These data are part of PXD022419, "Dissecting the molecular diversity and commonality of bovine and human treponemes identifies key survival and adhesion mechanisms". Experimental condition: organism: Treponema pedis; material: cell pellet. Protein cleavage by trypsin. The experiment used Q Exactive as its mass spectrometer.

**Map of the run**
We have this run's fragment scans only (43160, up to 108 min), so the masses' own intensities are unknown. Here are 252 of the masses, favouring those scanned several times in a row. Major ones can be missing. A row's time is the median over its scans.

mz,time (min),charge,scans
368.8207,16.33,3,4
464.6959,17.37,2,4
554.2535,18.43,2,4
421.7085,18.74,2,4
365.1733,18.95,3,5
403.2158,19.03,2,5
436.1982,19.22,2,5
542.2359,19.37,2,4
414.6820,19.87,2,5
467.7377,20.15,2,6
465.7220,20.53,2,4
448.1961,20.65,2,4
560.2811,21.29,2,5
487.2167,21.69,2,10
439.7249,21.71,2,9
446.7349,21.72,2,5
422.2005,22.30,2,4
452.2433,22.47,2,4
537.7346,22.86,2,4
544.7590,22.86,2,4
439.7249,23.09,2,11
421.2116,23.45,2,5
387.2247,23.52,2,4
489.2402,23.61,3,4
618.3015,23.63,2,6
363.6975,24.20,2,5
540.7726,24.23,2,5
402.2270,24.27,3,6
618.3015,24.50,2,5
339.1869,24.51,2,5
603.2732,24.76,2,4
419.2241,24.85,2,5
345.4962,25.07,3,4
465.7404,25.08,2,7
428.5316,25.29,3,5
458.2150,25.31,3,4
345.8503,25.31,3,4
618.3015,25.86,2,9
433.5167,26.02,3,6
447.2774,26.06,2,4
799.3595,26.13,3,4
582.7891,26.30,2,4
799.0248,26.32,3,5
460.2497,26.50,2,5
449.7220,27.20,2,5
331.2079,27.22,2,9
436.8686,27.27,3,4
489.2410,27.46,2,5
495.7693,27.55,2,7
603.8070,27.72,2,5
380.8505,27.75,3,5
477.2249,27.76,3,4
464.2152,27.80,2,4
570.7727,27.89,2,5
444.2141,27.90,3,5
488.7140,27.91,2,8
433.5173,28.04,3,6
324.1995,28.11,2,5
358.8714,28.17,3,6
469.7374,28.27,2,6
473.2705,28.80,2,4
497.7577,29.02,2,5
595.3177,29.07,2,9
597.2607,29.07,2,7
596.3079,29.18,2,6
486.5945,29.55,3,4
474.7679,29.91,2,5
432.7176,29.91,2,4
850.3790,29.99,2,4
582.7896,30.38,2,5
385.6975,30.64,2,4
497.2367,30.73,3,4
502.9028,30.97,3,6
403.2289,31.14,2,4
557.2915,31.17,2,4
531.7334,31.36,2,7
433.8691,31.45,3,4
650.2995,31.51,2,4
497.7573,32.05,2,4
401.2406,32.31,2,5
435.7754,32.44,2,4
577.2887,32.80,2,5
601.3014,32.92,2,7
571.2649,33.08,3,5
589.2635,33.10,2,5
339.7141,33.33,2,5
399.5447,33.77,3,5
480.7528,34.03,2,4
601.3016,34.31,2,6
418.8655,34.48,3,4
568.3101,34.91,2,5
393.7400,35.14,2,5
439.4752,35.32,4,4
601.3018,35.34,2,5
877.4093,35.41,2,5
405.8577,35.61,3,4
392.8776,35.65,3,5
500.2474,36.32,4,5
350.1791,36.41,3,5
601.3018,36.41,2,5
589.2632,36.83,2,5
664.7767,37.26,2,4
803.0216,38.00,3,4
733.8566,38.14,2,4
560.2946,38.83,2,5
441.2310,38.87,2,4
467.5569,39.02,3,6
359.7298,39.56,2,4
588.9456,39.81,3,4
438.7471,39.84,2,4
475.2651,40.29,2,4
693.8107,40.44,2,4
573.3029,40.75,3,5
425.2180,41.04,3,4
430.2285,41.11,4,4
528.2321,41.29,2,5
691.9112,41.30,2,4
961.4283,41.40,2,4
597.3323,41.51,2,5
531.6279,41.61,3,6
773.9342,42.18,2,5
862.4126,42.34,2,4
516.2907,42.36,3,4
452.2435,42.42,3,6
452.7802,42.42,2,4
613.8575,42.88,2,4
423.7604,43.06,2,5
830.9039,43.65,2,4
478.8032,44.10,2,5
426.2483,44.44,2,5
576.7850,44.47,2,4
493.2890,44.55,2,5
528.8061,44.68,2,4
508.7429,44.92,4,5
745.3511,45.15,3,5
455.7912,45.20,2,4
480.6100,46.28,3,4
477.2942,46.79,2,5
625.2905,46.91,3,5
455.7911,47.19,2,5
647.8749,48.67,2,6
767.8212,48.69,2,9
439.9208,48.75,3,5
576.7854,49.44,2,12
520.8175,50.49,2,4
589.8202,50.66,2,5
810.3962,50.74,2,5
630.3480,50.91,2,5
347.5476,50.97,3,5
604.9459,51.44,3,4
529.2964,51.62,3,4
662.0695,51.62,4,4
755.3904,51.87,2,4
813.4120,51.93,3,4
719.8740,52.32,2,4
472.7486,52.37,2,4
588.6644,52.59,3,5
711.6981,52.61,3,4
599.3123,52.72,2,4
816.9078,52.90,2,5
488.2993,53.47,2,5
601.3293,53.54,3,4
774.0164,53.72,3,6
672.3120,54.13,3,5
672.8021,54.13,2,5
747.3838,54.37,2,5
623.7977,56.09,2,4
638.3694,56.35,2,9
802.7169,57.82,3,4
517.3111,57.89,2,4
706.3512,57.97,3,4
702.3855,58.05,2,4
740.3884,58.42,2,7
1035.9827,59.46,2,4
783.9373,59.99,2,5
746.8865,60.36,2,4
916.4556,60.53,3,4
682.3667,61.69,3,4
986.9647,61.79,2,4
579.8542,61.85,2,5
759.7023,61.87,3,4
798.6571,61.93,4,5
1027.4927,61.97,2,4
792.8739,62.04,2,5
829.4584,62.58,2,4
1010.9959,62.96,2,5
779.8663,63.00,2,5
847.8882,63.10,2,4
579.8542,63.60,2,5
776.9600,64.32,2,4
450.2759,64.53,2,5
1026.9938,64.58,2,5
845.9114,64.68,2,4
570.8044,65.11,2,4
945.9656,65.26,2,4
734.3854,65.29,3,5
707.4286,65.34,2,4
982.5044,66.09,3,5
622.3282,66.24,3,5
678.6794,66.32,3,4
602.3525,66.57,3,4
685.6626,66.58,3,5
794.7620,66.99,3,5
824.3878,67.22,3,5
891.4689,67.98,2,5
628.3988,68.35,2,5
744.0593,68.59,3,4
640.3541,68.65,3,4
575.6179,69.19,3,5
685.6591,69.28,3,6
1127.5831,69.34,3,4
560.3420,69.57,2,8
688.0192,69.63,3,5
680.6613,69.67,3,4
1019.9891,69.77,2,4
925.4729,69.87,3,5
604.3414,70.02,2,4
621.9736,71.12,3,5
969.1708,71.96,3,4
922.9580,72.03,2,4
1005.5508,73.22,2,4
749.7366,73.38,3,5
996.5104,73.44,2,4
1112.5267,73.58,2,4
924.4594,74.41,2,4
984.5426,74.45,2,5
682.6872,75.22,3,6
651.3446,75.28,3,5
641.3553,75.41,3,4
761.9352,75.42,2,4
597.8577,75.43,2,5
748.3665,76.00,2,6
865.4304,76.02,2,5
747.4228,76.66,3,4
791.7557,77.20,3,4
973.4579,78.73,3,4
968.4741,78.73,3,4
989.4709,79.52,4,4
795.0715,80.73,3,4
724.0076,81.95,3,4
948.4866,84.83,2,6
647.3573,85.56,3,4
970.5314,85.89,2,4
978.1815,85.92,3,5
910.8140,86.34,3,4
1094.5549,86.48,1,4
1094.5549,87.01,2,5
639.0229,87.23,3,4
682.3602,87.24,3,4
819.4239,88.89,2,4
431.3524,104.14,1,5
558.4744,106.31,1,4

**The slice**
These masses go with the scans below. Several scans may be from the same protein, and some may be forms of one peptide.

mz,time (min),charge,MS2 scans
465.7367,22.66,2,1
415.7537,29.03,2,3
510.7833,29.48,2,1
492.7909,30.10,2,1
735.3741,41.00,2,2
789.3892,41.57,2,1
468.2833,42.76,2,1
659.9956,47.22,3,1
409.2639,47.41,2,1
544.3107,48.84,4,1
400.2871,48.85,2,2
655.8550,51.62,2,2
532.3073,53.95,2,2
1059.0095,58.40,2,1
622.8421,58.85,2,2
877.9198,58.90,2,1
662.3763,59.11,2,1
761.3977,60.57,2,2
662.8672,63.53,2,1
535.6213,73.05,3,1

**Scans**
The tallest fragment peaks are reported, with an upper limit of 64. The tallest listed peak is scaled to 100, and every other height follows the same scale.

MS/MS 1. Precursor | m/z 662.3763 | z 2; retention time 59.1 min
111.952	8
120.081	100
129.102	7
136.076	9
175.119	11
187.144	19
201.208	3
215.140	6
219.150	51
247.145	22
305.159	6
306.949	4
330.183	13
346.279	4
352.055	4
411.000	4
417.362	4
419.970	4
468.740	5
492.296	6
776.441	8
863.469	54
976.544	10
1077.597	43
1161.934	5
Peaks accounted for:
- immonium F, 120.081
- y1, 175.119
- internal TI-CO, 187.144
- internal TI, 215.140
- a2, 219.150
- b2, 247.145
- y2-NH3, 305.159
- b3-H2O, 330.183
- y4, 492.296
- y7, 776.441
- y8, 863.469
- y9, 976.544
- y10, 1077.597
Sequence: FVTISNGIGLFR
Confidence in the match: 0.99
Source protein: Phosphoenolpyruvate-protein phosphotransferase (ptsI, S5ZX53, Treponema pedis)

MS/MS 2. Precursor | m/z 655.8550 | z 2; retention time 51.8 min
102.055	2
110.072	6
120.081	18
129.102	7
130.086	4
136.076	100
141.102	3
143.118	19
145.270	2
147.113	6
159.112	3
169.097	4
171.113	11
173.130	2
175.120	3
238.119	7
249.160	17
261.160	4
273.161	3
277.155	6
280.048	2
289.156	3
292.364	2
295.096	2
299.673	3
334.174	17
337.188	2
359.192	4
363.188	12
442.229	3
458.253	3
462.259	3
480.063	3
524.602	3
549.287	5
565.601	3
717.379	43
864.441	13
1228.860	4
Peaks accounted for:
- immonium E, 102.055
- immonium F, 120.081
- y1-H2O, 129.102
- y1-NH3, 130.086
- immonium Y, 136.076
- internal PA-CO, 141.102
- a2, 143.118
- y1, 147.113
- internal PA, 169.097
- b2, 171.113
- internal IY-CO, 249.160
- internal LF, 261.160
- internal IY, 277.155
- b3, 334.174
- y7++, 359.192
- y3, 363.188
- internal PASVS, 442.229
- y4, 462.259
- y5, 549.287
- y7, 717.379
- y8, 864.441
Sequence: GIYLFPASVSEK
Confidence in the match: 0.99
Source protein: V-type ATPase 116 kDa subunit (TPE_1796, S5ZVG0, Treponema pedis)

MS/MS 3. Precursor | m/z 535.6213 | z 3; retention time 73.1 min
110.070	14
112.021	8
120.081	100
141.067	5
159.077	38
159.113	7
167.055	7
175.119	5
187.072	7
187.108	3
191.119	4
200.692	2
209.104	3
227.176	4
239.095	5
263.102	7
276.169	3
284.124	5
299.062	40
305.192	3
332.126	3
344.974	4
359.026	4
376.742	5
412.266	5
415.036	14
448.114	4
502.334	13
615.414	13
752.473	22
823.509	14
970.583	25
Peaks accounted for:
- immonium H, 110.070
- immonium F, 120.081
- a2, 159.077
- internal SV-CO, 159.113
- y1, 175.119
- b2, 187.072
- internal SV, 187.108
- internal AH, 209.104
- internal LL, 227.176
- internal FD, 263.102
- y2, 276.169
- y6++, 376.742
- y7++, 412.266
- y4, 502.334
- y5, 615.414
- y6, 752.473
- y7, 823.509
- y8, 970.583
Sequence: DAFDSVFAHLLLTR
Confidence in the match: 0.99
Source protein: Phosphoenolpyruvate-protein phosphotransferase (ptsI, S5ZX53, Treponema pedis)

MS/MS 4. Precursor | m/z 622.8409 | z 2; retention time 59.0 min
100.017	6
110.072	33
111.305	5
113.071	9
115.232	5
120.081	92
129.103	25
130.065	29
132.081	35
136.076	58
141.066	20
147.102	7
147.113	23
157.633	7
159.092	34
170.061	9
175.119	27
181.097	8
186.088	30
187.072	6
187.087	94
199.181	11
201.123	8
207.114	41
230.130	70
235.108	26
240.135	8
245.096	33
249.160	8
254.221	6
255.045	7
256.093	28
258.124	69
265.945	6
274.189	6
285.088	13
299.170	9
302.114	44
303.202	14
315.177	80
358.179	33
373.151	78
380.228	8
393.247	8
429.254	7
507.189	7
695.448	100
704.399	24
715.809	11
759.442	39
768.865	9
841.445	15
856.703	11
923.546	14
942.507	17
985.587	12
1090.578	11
Peaks accounted for:
- y1-H2O, 129.103
- y1, 147.113
- immonium W, 159.092
- a2, 230.130
- b2, 258.124
- y3, 303.202
- internal IPM(ox), 358.179
- b3, 373.151
- y7++, 380.228
- y7-CH4SO, 695.448
- y7, 759.442
Sequence: AWDIPM(ox)LVGVK
Confidence in the match: 0.98
Source protein: Phosphoenolpyruvate-protein phosphotransferase (ptsI, S5ZX53, Treponema pedis)

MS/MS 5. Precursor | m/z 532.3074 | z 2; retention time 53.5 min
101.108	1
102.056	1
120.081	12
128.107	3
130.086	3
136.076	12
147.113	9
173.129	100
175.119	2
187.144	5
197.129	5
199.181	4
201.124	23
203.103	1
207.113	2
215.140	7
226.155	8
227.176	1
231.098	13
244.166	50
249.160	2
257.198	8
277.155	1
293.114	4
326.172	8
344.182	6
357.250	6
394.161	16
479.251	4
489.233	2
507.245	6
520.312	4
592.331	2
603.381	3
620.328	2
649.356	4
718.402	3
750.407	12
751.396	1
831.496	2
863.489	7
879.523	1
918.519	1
Peaks accounted for:
- immonium K, 101.108
- immonium E, 102.056
- y1-NH3, 130.086
- immonium Y, 136.076
- y1, 147.113
- a2, 173.129
- internal LT-CO, 187.144
- internal LT-H2O, 197.129
- internal LL-CO, 199.181
- b2, 201.124
- internal TE-CO, 203.103
- internal LT, 215.140
- y2-H2O, 226.155
- internal LL, 227.176
- internal TE, 231.098
- y2, 244.166
- internal YL-CO, 249.160
- internal YL, 277.155
- internal EY, 293.114
- internal LTE-H2O, 326.172
- internal LTE, 344.182
- y3, 357.250
- internal TEY, 394.161
- internal LTEY, 507.245
- y4, 520.312
- y5, 649.356
- y6, 750.407
- y7, 863.489
Sequence: SLLTEYLPK
Confidence in the match: 0.99
Source protein: V-type ATPase 116 kDa subunit (TPE_1796, S5ZVG0, Treponema pedis)

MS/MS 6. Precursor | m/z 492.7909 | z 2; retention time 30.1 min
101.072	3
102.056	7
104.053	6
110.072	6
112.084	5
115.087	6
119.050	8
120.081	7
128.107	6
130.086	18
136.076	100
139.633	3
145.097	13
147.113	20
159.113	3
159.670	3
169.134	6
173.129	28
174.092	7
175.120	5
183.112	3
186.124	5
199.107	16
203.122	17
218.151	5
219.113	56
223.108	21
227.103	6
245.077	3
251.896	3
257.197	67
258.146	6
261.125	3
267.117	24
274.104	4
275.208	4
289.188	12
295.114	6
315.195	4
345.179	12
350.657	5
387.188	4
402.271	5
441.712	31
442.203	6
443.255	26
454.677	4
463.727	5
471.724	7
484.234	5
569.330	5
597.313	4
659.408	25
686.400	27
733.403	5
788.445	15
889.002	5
Peaks accounted for:
- immonium E, 102.056
- y1-NH3, 130.086
- y1, 147.113
- a2, 169.134
- y2, 218.151
- y3, 289.188
- y4, 402.271
- y9++, 443.255
- y7, 659.408
- y8, 788.445
Sequence: VPEGSIIAAK
Confidence in the match: 0.98
Source protein: Phosphoenolpyruvate-protein phosphotransferase (ptsI, S5ZX53, Treponema pedis)

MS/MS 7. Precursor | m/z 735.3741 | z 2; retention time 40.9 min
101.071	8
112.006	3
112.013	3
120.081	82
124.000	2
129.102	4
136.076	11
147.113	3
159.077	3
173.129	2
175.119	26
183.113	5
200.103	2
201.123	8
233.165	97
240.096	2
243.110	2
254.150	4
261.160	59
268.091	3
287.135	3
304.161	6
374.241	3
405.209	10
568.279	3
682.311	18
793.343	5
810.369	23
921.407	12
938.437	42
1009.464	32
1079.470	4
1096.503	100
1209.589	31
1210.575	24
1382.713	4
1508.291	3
Peaks accounted for:
- immonium Q, 101.071
- immonium F, 120.081
- immonium Y, 136.076
- internal SA, 159.077
- internal LS-CO, 173.129
- y1, 175.119
- internal LS-H2O, 183.113
- internal AQ, 200.103
- internal LS, 201.123
- a2, 233.165
- internal QN, 243.110
- b2, 261.160
- y2-NH3, 287.135
- y2, 304.161
- b3, 374.241
- y3, 405.209
- y4, 568.279
- y5, 682.311
- y6-NH3, 793.343
- y6, 810.369
- y7-NH3, 921.407
- y7, 938.437
- y8, 1009.464
- y9-NH3, 1079.470
- y9, 1096.503
- y10, 1209.589
Sequence: LFLSAQQNYTER
Confidence in the match: 0.99
Source protein: Phosphoenolpyruvate-protein phosphotransferase (ptsI, S5ZX53, Treponema pedis)

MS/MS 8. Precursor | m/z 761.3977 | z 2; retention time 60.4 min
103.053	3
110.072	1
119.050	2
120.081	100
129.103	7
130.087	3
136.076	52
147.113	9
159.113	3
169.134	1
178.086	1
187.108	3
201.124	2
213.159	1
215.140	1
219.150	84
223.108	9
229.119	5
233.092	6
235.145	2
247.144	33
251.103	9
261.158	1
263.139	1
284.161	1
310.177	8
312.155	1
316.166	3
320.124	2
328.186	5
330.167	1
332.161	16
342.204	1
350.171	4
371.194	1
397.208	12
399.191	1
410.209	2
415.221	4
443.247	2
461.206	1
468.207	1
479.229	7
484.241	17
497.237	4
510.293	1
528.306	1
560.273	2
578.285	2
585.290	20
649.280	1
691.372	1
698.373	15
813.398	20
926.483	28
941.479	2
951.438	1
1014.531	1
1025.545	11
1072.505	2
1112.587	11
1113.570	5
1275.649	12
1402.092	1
Peaks accounted for:
- immonium F, 120.081
- y1-H2O, 129.103
- y1-NH3, 130.087
- immonium Y, 136.076
- y1, 147.113
- internal SV-CO, 159.113
- internal SV, 187.108
- internal LD-CO, 201.124
- internal VL, 213.159
- internal LT, 215.140
- a2, 219.150
- internal YS-CO, 223.108
- internal LD, 229.119
- internal YS-H2O, 233.092
- internal VY-CO, 235.145
- b2, 247.144
- internal YS, 251.103
- internal VY, 263.139
- y2, 310.177
- internal DLT-H2O, 312.155
- internal VLD, 328.186
- internal DLT, 330.167
- internal VYS-H2O, 332.161
- internal LDL, 342.204
- internal VYS, 350.171
- y3, 397.208
- b3, 410.209
- internal SVLD, 415.221
- internal LDLT, 443.247
- b4-H2O, 479.229
- y4, 484.241
- b4, 497.237
- y5, 585.290
- y6, 698.373
- y7, 813.398
- y8, 926.483
- y9, 1025.545
- y10, 1112.587
- y11, 1275.649
Sequence: FVYSVLDLTSSYK
Confidence in the match: 0.99
Source protein: V-type ATPase 116 kDa subunit (TPE_1796, S5ZVG0, Treponema pedis)

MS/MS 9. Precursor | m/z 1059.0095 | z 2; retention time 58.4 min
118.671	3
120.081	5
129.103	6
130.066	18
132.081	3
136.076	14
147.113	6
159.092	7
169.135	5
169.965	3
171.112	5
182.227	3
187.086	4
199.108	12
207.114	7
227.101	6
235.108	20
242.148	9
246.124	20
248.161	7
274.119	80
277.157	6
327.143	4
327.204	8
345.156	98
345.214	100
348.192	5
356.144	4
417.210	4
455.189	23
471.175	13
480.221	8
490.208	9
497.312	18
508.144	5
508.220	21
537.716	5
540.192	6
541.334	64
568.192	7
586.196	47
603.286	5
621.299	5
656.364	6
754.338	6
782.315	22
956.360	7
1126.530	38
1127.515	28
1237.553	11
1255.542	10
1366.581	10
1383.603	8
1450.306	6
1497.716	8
Peaks accounted for:
- y1-H2O, 129.103
- immonium Y, 136.076
- y1, 147.113
- immonium W, 159.092
- internal PT-CO, 171.112
- internal PT, 199.108
- internal AY-CO, 207.114
- internal EP, 227.101
- internal AY, 235.108
- internal LQ, 242.148
- a2, 246.124
- y2, 248.161
- b2, 274.119
- internal YI, 277.157
- b3-H2O, 327.143
- y3-H2O, 327.204
- b3, 345.156
- y3, 345.214
- internal AYI, 348.192
- internal EPE, 356.144
- internal PEED, 471.175
- a4, 480.221
- b4-H2O, 490.208
- b4, 508.220
- y5, 541.334
- internal PEEDD, 586.196
- b5-H2O, 603.286
- b5, 621.299
- y6, 656.364
- y10, 1126.530
- y11-H2O, 1237.553
Sequence: SWAYILQEPEEDDPVPTK
Confidence in the match: 0.99
Source protein: V-type ATPase 116 kDa subunit (TPE_1796, S5ZVG0, Treponema pedis)

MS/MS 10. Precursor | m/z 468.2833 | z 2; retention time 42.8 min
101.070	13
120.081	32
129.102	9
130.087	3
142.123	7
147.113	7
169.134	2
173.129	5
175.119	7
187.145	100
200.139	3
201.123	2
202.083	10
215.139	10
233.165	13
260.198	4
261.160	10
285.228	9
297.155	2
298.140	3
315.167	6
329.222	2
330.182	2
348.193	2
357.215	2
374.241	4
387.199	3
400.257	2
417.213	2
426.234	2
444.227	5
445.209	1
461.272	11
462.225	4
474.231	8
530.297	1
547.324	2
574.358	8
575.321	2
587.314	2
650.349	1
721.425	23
Peaks accounted for:
- immonium F, 120.081
- y1-H2O, 129.102
- y1-NH3, 130.087
- y1, 147.113
- internal LS-CO, 173.129
- a2, 187.145
- internal LS, 201.123
- internal SN, 202.083
- b2, 215.139
- internal IF-CO, 233.165
- y2, 260.198
- internal IF, 261.160
- internal LSN-H2O, 297.155
- internal LSN, 315.167
- internal FLS-H2O, 330.182
- internal FLS, 348.193
- y3-NH3, 357.215
- y3, 374.241
- y4, 461.272
- y5, 574.358
- y6, 721.425
Sequence: TIFLSNIK
Confidence in the match: 0.99
Source protein: V-type ATPase 116 kDa subunit (TPE_1796, S5ZVG0, Treponema pedis)

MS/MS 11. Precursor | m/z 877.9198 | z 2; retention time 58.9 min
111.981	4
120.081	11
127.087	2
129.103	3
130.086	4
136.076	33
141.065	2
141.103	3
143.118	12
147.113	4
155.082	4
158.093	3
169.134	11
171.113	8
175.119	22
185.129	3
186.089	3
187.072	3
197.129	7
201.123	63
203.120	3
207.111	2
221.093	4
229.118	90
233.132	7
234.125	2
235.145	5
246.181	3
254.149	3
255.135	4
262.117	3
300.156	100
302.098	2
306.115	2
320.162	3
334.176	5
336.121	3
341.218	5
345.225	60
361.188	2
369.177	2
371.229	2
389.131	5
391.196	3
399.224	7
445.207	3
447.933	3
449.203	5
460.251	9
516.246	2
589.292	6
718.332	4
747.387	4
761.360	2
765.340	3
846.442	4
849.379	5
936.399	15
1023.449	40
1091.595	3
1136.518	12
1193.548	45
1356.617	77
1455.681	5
Peaks accounted for:
- immonium Y, 136.076
- internal AV-CO, 143.118
- y1-NH3, 158.093
- internal AV, 171.113
- y1, 175.119
- internal IA, 185.129
- a2, 201.123
- internal YG, 221.093
- b2, 229.118
- b3, 300.156
- internal EDG, 302.098
- internal SSM, 306.115
- internal VYG, 320.162
- internal AVY, 334.176
- y3, 345.225
- a4, 371.229
- internal AVYG, 391.196
- b4, 399.224
- y4, 460.251
- y5, 589.292
- y6, 718.332
- y7, 849.379
- y8, 936.399
- y9, 1023.449
- y10, 1136.518
- y11, 1193.548
- y12, 1356.617
- y13, 1455.681
Sequence: DIAVYGISSMEEDGIR
Confidence in the match: 0.99
Source protein: V-type ATPase 116 kDa subunit (TPE_1796, S5ZVG0, Treponema pedis)

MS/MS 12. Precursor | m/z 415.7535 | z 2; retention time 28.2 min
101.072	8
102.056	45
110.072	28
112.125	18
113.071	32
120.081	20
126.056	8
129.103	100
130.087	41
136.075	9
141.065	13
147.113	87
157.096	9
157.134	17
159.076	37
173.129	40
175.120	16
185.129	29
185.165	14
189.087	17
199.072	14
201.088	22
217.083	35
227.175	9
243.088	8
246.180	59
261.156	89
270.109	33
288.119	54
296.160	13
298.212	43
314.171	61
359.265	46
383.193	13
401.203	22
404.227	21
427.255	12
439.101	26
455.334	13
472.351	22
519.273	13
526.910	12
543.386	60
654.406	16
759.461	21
Peaks accounted for:
- immonium E, 102.056
- y1-H2O, 129.103
- y1-NH3, 130.087
- b2-H2O, 141.065
- y1, 147.113
- b2, 159.076
- y2, 246.180
- b3-H2O, 270.109
- b3, 288.119
- internal EAL-H2O, 296.160
- internal ALL, 298.212
- internal EAL, 314.171
- y3, 359.265
- internal SEAL, 401.203
- internal EALL, 427.255
- y4, 472.351
- y5, 543.386
- y7, 759.461
Sequence: ASEALLVK
Confidence in the match: 0.99
Source protein: Phosphoenolpyruvate-protein phosphotransferase (ptsI, S5ZX53, Treponema pedis)

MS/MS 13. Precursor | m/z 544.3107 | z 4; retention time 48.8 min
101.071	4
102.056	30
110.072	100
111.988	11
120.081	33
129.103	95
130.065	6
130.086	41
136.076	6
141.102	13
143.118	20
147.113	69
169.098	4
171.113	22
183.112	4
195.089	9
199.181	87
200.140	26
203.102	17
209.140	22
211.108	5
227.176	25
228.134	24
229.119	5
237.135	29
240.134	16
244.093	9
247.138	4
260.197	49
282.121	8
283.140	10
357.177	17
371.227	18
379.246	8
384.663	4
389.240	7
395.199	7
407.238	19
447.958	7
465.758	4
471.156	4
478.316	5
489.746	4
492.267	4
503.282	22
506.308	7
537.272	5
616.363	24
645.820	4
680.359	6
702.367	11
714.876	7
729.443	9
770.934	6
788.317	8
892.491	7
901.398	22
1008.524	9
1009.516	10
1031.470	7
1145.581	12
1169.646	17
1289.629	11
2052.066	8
Peaks accounted for:
- immonium E, 102.056
- immonium H, 110.072
- y1-H2O, 129.103
- y1-NH3, 130.086
- a2, 143.118
- y1, 147.113
- b2, 171.113
- y2, 260.197
- internal PAN, 283.140
- internal INE, 357.177
- y3-H2O, 371.227
- y3, 389.240
- y7-NH3++, 407.238
- y4, 503.282
- y5, 616.363
- b14-NH3++, 714.876
- b15-H2O++, 770.934
- y11, 1169.646
Sequence: LGLVHVEEKPANGTLINELK
Confidence in the match: 0.90
Source protein: V-type ATPase 116 kDa subunit (TPE_1796, S5ZVG0, Treponema pedis)

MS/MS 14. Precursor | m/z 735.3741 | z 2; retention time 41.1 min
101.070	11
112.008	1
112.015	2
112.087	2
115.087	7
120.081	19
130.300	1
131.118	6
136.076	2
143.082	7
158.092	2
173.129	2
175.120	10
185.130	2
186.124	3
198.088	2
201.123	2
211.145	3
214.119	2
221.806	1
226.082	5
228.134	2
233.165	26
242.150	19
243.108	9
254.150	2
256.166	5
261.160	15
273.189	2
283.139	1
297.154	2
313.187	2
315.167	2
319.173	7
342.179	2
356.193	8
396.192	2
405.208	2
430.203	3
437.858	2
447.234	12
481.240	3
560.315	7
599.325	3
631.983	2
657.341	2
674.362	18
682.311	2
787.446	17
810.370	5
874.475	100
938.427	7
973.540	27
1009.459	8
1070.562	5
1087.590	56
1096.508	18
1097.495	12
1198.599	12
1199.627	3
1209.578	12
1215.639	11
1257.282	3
Same precursor as scan 7 and at about the same time. Recurring here: that scan's y1, y3, y5, y6, y7, y8, y9 and y10.
Peaks accounted for:
- immonium Q, 101.070
- immonium R-NH3, 112.087
- immonium F, 120.081
- immonium Y, 136.076
- y1-NH3, 158.092
- y1, 175.120
- a2, 233.165
- b2, 261.160
- y3, 405.208
- y5, 682.311
- y6, 810.370
- y7, 938.427
- y8, 1009.459
- y9, 1096.508
- y10, 1209.578
Sequence: LFLSAQQNYTER
Confidence in the match: 0.99
Source protein: Phosphoenolpyruvate-protein phosphotransferase (ptsI, S5ZX53, Treponema pedis)
Likely co-fragmented peptide: AALQNVSLNIQSGR (2+), giving b2 143.082, b3 256.166, y3 319.173, y5 560.315, y8 874.475, y9 973.540, y11 1215.639

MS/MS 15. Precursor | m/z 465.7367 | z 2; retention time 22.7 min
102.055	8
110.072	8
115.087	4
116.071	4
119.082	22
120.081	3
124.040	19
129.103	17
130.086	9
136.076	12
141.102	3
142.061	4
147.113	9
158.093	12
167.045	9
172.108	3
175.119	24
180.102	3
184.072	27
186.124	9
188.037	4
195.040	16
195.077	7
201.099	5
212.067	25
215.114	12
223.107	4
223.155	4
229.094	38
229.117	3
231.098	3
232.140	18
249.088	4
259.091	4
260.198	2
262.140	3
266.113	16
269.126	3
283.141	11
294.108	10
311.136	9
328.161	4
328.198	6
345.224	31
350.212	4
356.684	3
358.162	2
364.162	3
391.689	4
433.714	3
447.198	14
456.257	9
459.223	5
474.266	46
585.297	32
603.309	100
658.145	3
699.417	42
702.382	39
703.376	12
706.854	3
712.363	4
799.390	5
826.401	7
Peaks accounted for:
- immonium E, 102.055
- y1-NH3, 158.093
- y1, 175.119
- a2, 201.099
- b2-NH3, 212.067
- y2-NH3, 215.114
- b2, 229.094
- internal VE, 229.117
- internal EE-CO, 231.098
- y2, 232.140
- internal EE, 259.091
- b3-NH3, 311.136
- b3, 328.161
- y3-NH3, 328.198
- y3, 345.224
- internal VEE, 358.162
- y4-H2O, 456.257
- y4, 474.266
- y5-H2O, 585.297
- y5, 603.309
- y6, 702.382
- y7-NH3, 799.390
Sequence: NNVEELGR
Confidence in the match: 0.99
Source protein: V-type ATPase 116 kDa subunit (TPE_1796, S5ZVG0, Treponema pedis)

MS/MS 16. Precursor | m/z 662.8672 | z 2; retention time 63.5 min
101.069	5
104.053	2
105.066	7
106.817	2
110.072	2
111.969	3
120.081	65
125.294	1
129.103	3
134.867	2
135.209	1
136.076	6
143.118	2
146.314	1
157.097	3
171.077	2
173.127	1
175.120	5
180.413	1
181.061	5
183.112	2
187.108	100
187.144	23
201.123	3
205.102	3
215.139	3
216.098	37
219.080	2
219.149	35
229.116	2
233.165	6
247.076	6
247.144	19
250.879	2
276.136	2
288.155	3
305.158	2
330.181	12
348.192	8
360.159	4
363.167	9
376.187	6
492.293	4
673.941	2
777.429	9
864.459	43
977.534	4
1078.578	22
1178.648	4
Against scan 1, this peptide measures about 0.98 Da heavier. Recurring here: scan 1's b2, y1 and y4. Shifted by that mass: scan 1's y7 to 777.429, y8 to 864.459, y9 to 977.534.
Peaks accounted for:
- immonium F, 120.081
- internal VT-CO, 173.127
- y1, 175.120
- internal VT-H2O, 183.112
- internal TI-CO, 187.144
- internal VT, 201.123
- internal TI, 215.139
- a2, 219.149
- b2, 247.144
- y2-NH3, 305.158
- b3-H2O, 330.181
- b3, 348.192
- y4, 492.293
- y7, 777.429
- y8, 864.459
- y9, 977.534
Sequence: FVTISN(deam)GIGLFR
Confidence in the match: 0.95
Source protein: Phosphoenolpyruvate-protein phosphotransferase (ptsI, S5ZX53, Treponema pedis)

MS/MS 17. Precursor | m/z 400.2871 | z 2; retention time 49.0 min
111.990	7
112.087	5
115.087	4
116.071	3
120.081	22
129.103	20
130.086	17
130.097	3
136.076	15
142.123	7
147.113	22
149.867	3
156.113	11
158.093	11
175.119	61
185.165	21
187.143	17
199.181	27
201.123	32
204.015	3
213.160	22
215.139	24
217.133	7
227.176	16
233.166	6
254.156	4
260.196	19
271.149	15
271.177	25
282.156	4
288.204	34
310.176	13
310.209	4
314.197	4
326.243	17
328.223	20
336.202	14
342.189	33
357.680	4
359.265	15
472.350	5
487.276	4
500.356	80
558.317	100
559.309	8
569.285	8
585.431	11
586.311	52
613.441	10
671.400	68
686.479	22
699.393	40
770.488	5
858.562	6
Peaks accounted for:
- y1-H2O, 129.103
- y1-NH3, 130.086
- y1, 147.113
- a2, 187.143
- b2, 215.139
- y2, 260.196
- b3-H2O, 310.209
- b3, 328.223
- y3, 359.265
- y4, 472.350
- y5, 585.431
- y6, 686.479
Sequence: ITLLVLK
Confidence in the match: 0.95
Source protein: V-type ATPase 116 kDa subunit (TPE_1796, S5ZVG0, Treponema pedis)

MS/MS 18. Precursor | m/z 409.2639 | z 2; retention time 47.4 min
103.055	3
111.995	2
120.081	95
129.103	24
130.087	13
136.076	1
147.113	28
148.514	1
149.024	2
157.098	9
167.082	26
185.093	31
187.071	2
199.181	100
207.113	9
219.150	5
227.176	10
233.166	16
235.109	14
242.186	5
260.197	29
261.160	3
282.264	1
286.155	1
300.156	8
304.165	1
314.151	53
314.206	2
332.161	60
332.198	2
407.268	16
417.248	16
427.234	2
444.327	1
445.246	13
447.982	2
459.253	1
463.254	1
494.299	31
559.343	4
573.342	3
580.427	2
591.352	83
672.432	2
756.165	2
Peaks accounted for:
- immonium F, 120.081
- y1-H2O, 129.103
- y1-NH3, 130.087
- y1, 147.113
- internal PS-CO, 157.098
- internal PS-H2O, 167.082
- internal PS, 185.093
- a2, 199.181
- internal SF-CO, 207.113
- b2, 227.176
- internal FL-CO, 233.166
- internal SF, 235.109
- y2-H2O, 242.186
- y2, 260.197
- internal FL, 261.160
- internal PSF-H2O, 314.151
- internal PSF, 332.161
- y3, 407.268
- internal LPSF, 445.246
- y4, 494.299
- y5-H2O, 573.342
- y5, 591.352
Sequence: LLPSFLK
Confidence in the match: 0.85
Could also be: none of these, 0.15
Source protein: V-type ATPase 116 kDa subunit (TPE_1796, S5ZVG0, Treponema pedis)

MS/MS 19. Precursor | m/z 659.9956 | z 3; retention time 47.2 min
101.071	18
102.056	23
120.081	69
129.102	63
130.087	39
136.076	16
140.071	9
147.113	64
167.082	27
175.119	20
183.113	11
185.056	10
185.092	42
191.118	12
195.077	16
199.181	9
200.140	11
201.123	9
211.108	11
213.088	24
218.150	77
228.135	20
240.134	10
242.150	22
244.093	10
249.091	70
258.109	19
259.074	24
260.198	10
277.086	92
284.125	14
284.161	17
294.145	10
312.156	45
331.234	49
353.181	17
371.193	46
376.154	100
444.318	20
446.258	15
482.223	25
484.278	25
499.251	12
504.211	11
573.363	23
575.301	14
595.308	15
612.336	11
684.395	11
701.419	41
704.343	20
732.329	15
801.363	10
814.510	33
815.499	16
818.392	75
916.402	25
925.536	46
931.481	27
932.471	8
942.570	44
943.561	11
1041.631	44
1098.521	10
Peaks accounted for:
- a1, 102.056
- immonium F, 120.081
- y1-H2O, 129.102
- y1-NH3, 130.087
- y1, 147.113
- b2-H2O, 240.134
- y2, 260.198
- y3, 331.234
- y4, 446.258
- y5, 575.301
- y6, 704.343
- b6-H2O, 732.329
- y7-NH3, 801.363
- y7, 818.392
- b8-H2O, 916.402
- y8, 931.481
Sequence: EKDFTEPSLLNEEDALK
Confidence in the match: 0.99
Source protein: V-type ATPase 116 kDa subunit (TPE_1796, S5ZVG0, Treponema pedis)
Likely co-fragmented peptide: M(ox)EVQLQELIAK (2+), giving y2 218.150, b2 277.086, b3 376.154, y4 444.318, b4 504.211, y5 573.363, y6 701.419, y7 814.510, y8 942.570, y9 1041.631

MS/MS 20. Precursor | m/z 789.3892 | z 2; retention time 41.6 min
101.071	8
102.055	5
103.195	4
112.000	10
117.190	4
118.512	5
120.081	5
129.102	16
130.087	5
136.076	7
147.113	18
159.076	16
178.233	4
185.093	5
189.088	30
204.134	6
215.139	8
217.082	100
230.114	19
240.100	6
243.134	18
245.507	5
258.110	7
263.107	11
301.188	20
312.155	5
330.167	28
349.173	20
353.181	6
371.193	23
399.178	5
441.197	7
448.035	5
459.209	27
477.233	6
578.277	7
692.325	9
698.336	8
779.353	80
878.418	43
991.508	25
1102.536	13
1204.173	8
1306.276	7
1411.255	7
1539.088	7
Peaks accounted for:
- immonium Q, 101.071
- immonium E, 102.055
- y1-H2O, 129.102
- y1-NH3, 130.087
- y1, 147.113
- a2, 189.088
- internal EL-CO, 215.139
- b2, 217.082
- internal TQ, 230.114
- internal EQ-H2O, 240.100
- internal EL, 243.134
- internal EQ, 258.110
- b3-H2O, 312.155
- b3, 330.167
- y3, 349.173
- internal LEQ-H2O, 353.181
- internal LEQ, 371.193
- b4-H2O, 441.197
- b4, 459.209
- y4, 477.233
- y5, 578.277
- y6, 692.325
- y7, 779.353
- y8, 878.418
- y9, 991.508
- y10-NH3, 1102.536
Sequence: SELEQLVSNTQSDK
Confidence in the match: 0.99
Source protein: Phosphoenolpyruvate-protein phosphotransferase (ptsI, S5ZX53, Treponema pedis)

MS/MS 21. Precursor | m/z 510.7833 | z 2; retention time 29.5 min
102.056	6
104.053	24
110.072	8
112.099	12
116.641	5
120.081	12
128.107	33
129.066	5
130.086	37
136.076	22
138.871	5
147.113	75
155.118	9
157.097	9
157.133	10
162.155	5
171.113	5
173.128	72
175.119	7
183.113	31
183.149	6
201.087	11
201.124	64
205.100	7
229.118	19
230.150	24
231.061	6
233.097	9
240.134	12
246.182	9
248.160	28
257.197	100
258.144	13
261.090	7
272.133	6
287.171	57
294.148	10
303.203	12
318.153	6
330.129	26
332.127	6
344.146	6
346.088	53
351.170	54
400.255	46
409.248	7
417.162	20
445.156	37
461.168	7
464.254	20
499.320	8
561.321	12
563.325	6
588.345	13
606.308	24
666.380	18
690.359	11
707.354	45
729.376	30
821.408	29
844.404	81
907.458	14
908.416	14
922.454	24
Peaks accounted for:
- y1-NH3, 130.086
- y1, 147.113
- a2, 173.128
- b2-H2O, 183.113
- b2, 201.124
- y2, 246.182
- y3, 303.203
- y6, 606.308
- y7, 707.354
Sequence: LSITTSDGVK
Confidence in the match: 0.99
Source protein: Phosphoenolpyruvate-protein phosphotransferase (ptsI, S5ZX53, Treponema pedis)
Likely co-fragmented peptide: LDDDVIGM(ox)K (2+), giving b2 229.118, y2 294.148, b3 344.146, y3 351.170, y4 464.254, y5 563.325

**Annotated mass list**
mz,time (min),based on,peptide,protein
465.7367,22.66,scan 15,NNVEELGR,V-type ATPase 116 kDa subunit (S5ZVG0)
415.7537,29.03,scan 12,ASEALLVK,ptsI
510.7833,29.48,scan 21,LSITTSDGVK,ptsI
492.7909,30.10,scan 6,VPEGSIIAAK,ptsI
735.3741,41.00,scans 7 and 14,LFLSAQQNYTER,ptsI
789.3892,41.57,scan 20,SELEQLVSNTQSDK,ptsI
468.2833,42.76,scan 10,TIFLSNIK,V-type ATPase 116 kDa subunit (S5ZVG0)
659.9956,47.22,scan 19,EKDFTEPSLLNEEDALK,V-type ATPase 116 kDa subunit (S5ZVG0)
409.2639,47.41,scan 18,LLPSFLK,V-type ATPase 116 kDa subunit (S5ZVG0)
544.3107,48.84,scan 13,LGLVHVEEKPANGTLINELK,V-type ATPase 116 kDa subunit (S5ZVG0)
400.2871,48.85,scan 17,ITLLVLK,V-type ATPase 116 kDa subunit (S5ZVG0)
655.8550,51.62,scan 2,GIYLFPASVSEK,V-type ATPase 116 kDa subunit (S5ZVG0)
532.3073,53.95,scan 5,SLLTEYLPK,V-type ATPase 116 kDa subunit (S5ZVG0)
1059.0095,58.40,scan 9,SWAYILQEPEEDDPVPTK,V-type ATPase 116 kDa subunit (S5ZVG0)
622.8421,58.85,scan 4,AWDIPM(ox)LVGVK,ptsI
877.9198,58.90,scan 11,DIAVYGISSMEEDGIR,V-type ATPase 116 kDa subunit (S5ZVG0)
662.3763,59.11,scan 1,FVTISNGIGLFR,ptsI
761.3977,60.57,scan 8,FVYSVLDLTSSYK,V-type ATPase 116 kDa subunit (S5ZVG0)
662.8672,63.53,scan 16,FVTISN(deam)GIGLFR,ptsI
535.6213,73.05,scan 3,DAFDSVFAHLLLTR,ptsI

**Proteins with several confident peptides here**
- Scans 1, 3, 4, 6, 7, 12, 14, 16, 20 and 21: 8 peptides of Phosphoenolpyruvate-protein phosphotransferase (ptsI, S5ZX53, Treponema pedis). These scans cover residues 55-68, 133-146, 156-165, 169-176, 200-210, 256-277 and 294-305 of its 584 residues.
- Scans 2, 5, 8, 9, 10, 11, 13, 15, 17, 18 and 19: 11 peptides of V-type ATPase 116 kDa subunit (TPE_1796, S5ZVG0, Treponema pedis). These scans cover residues 8-14, 27-46, 57-65, 68-105, 131-142, 153-160, 285-302 and 404-426 of its 627 residues.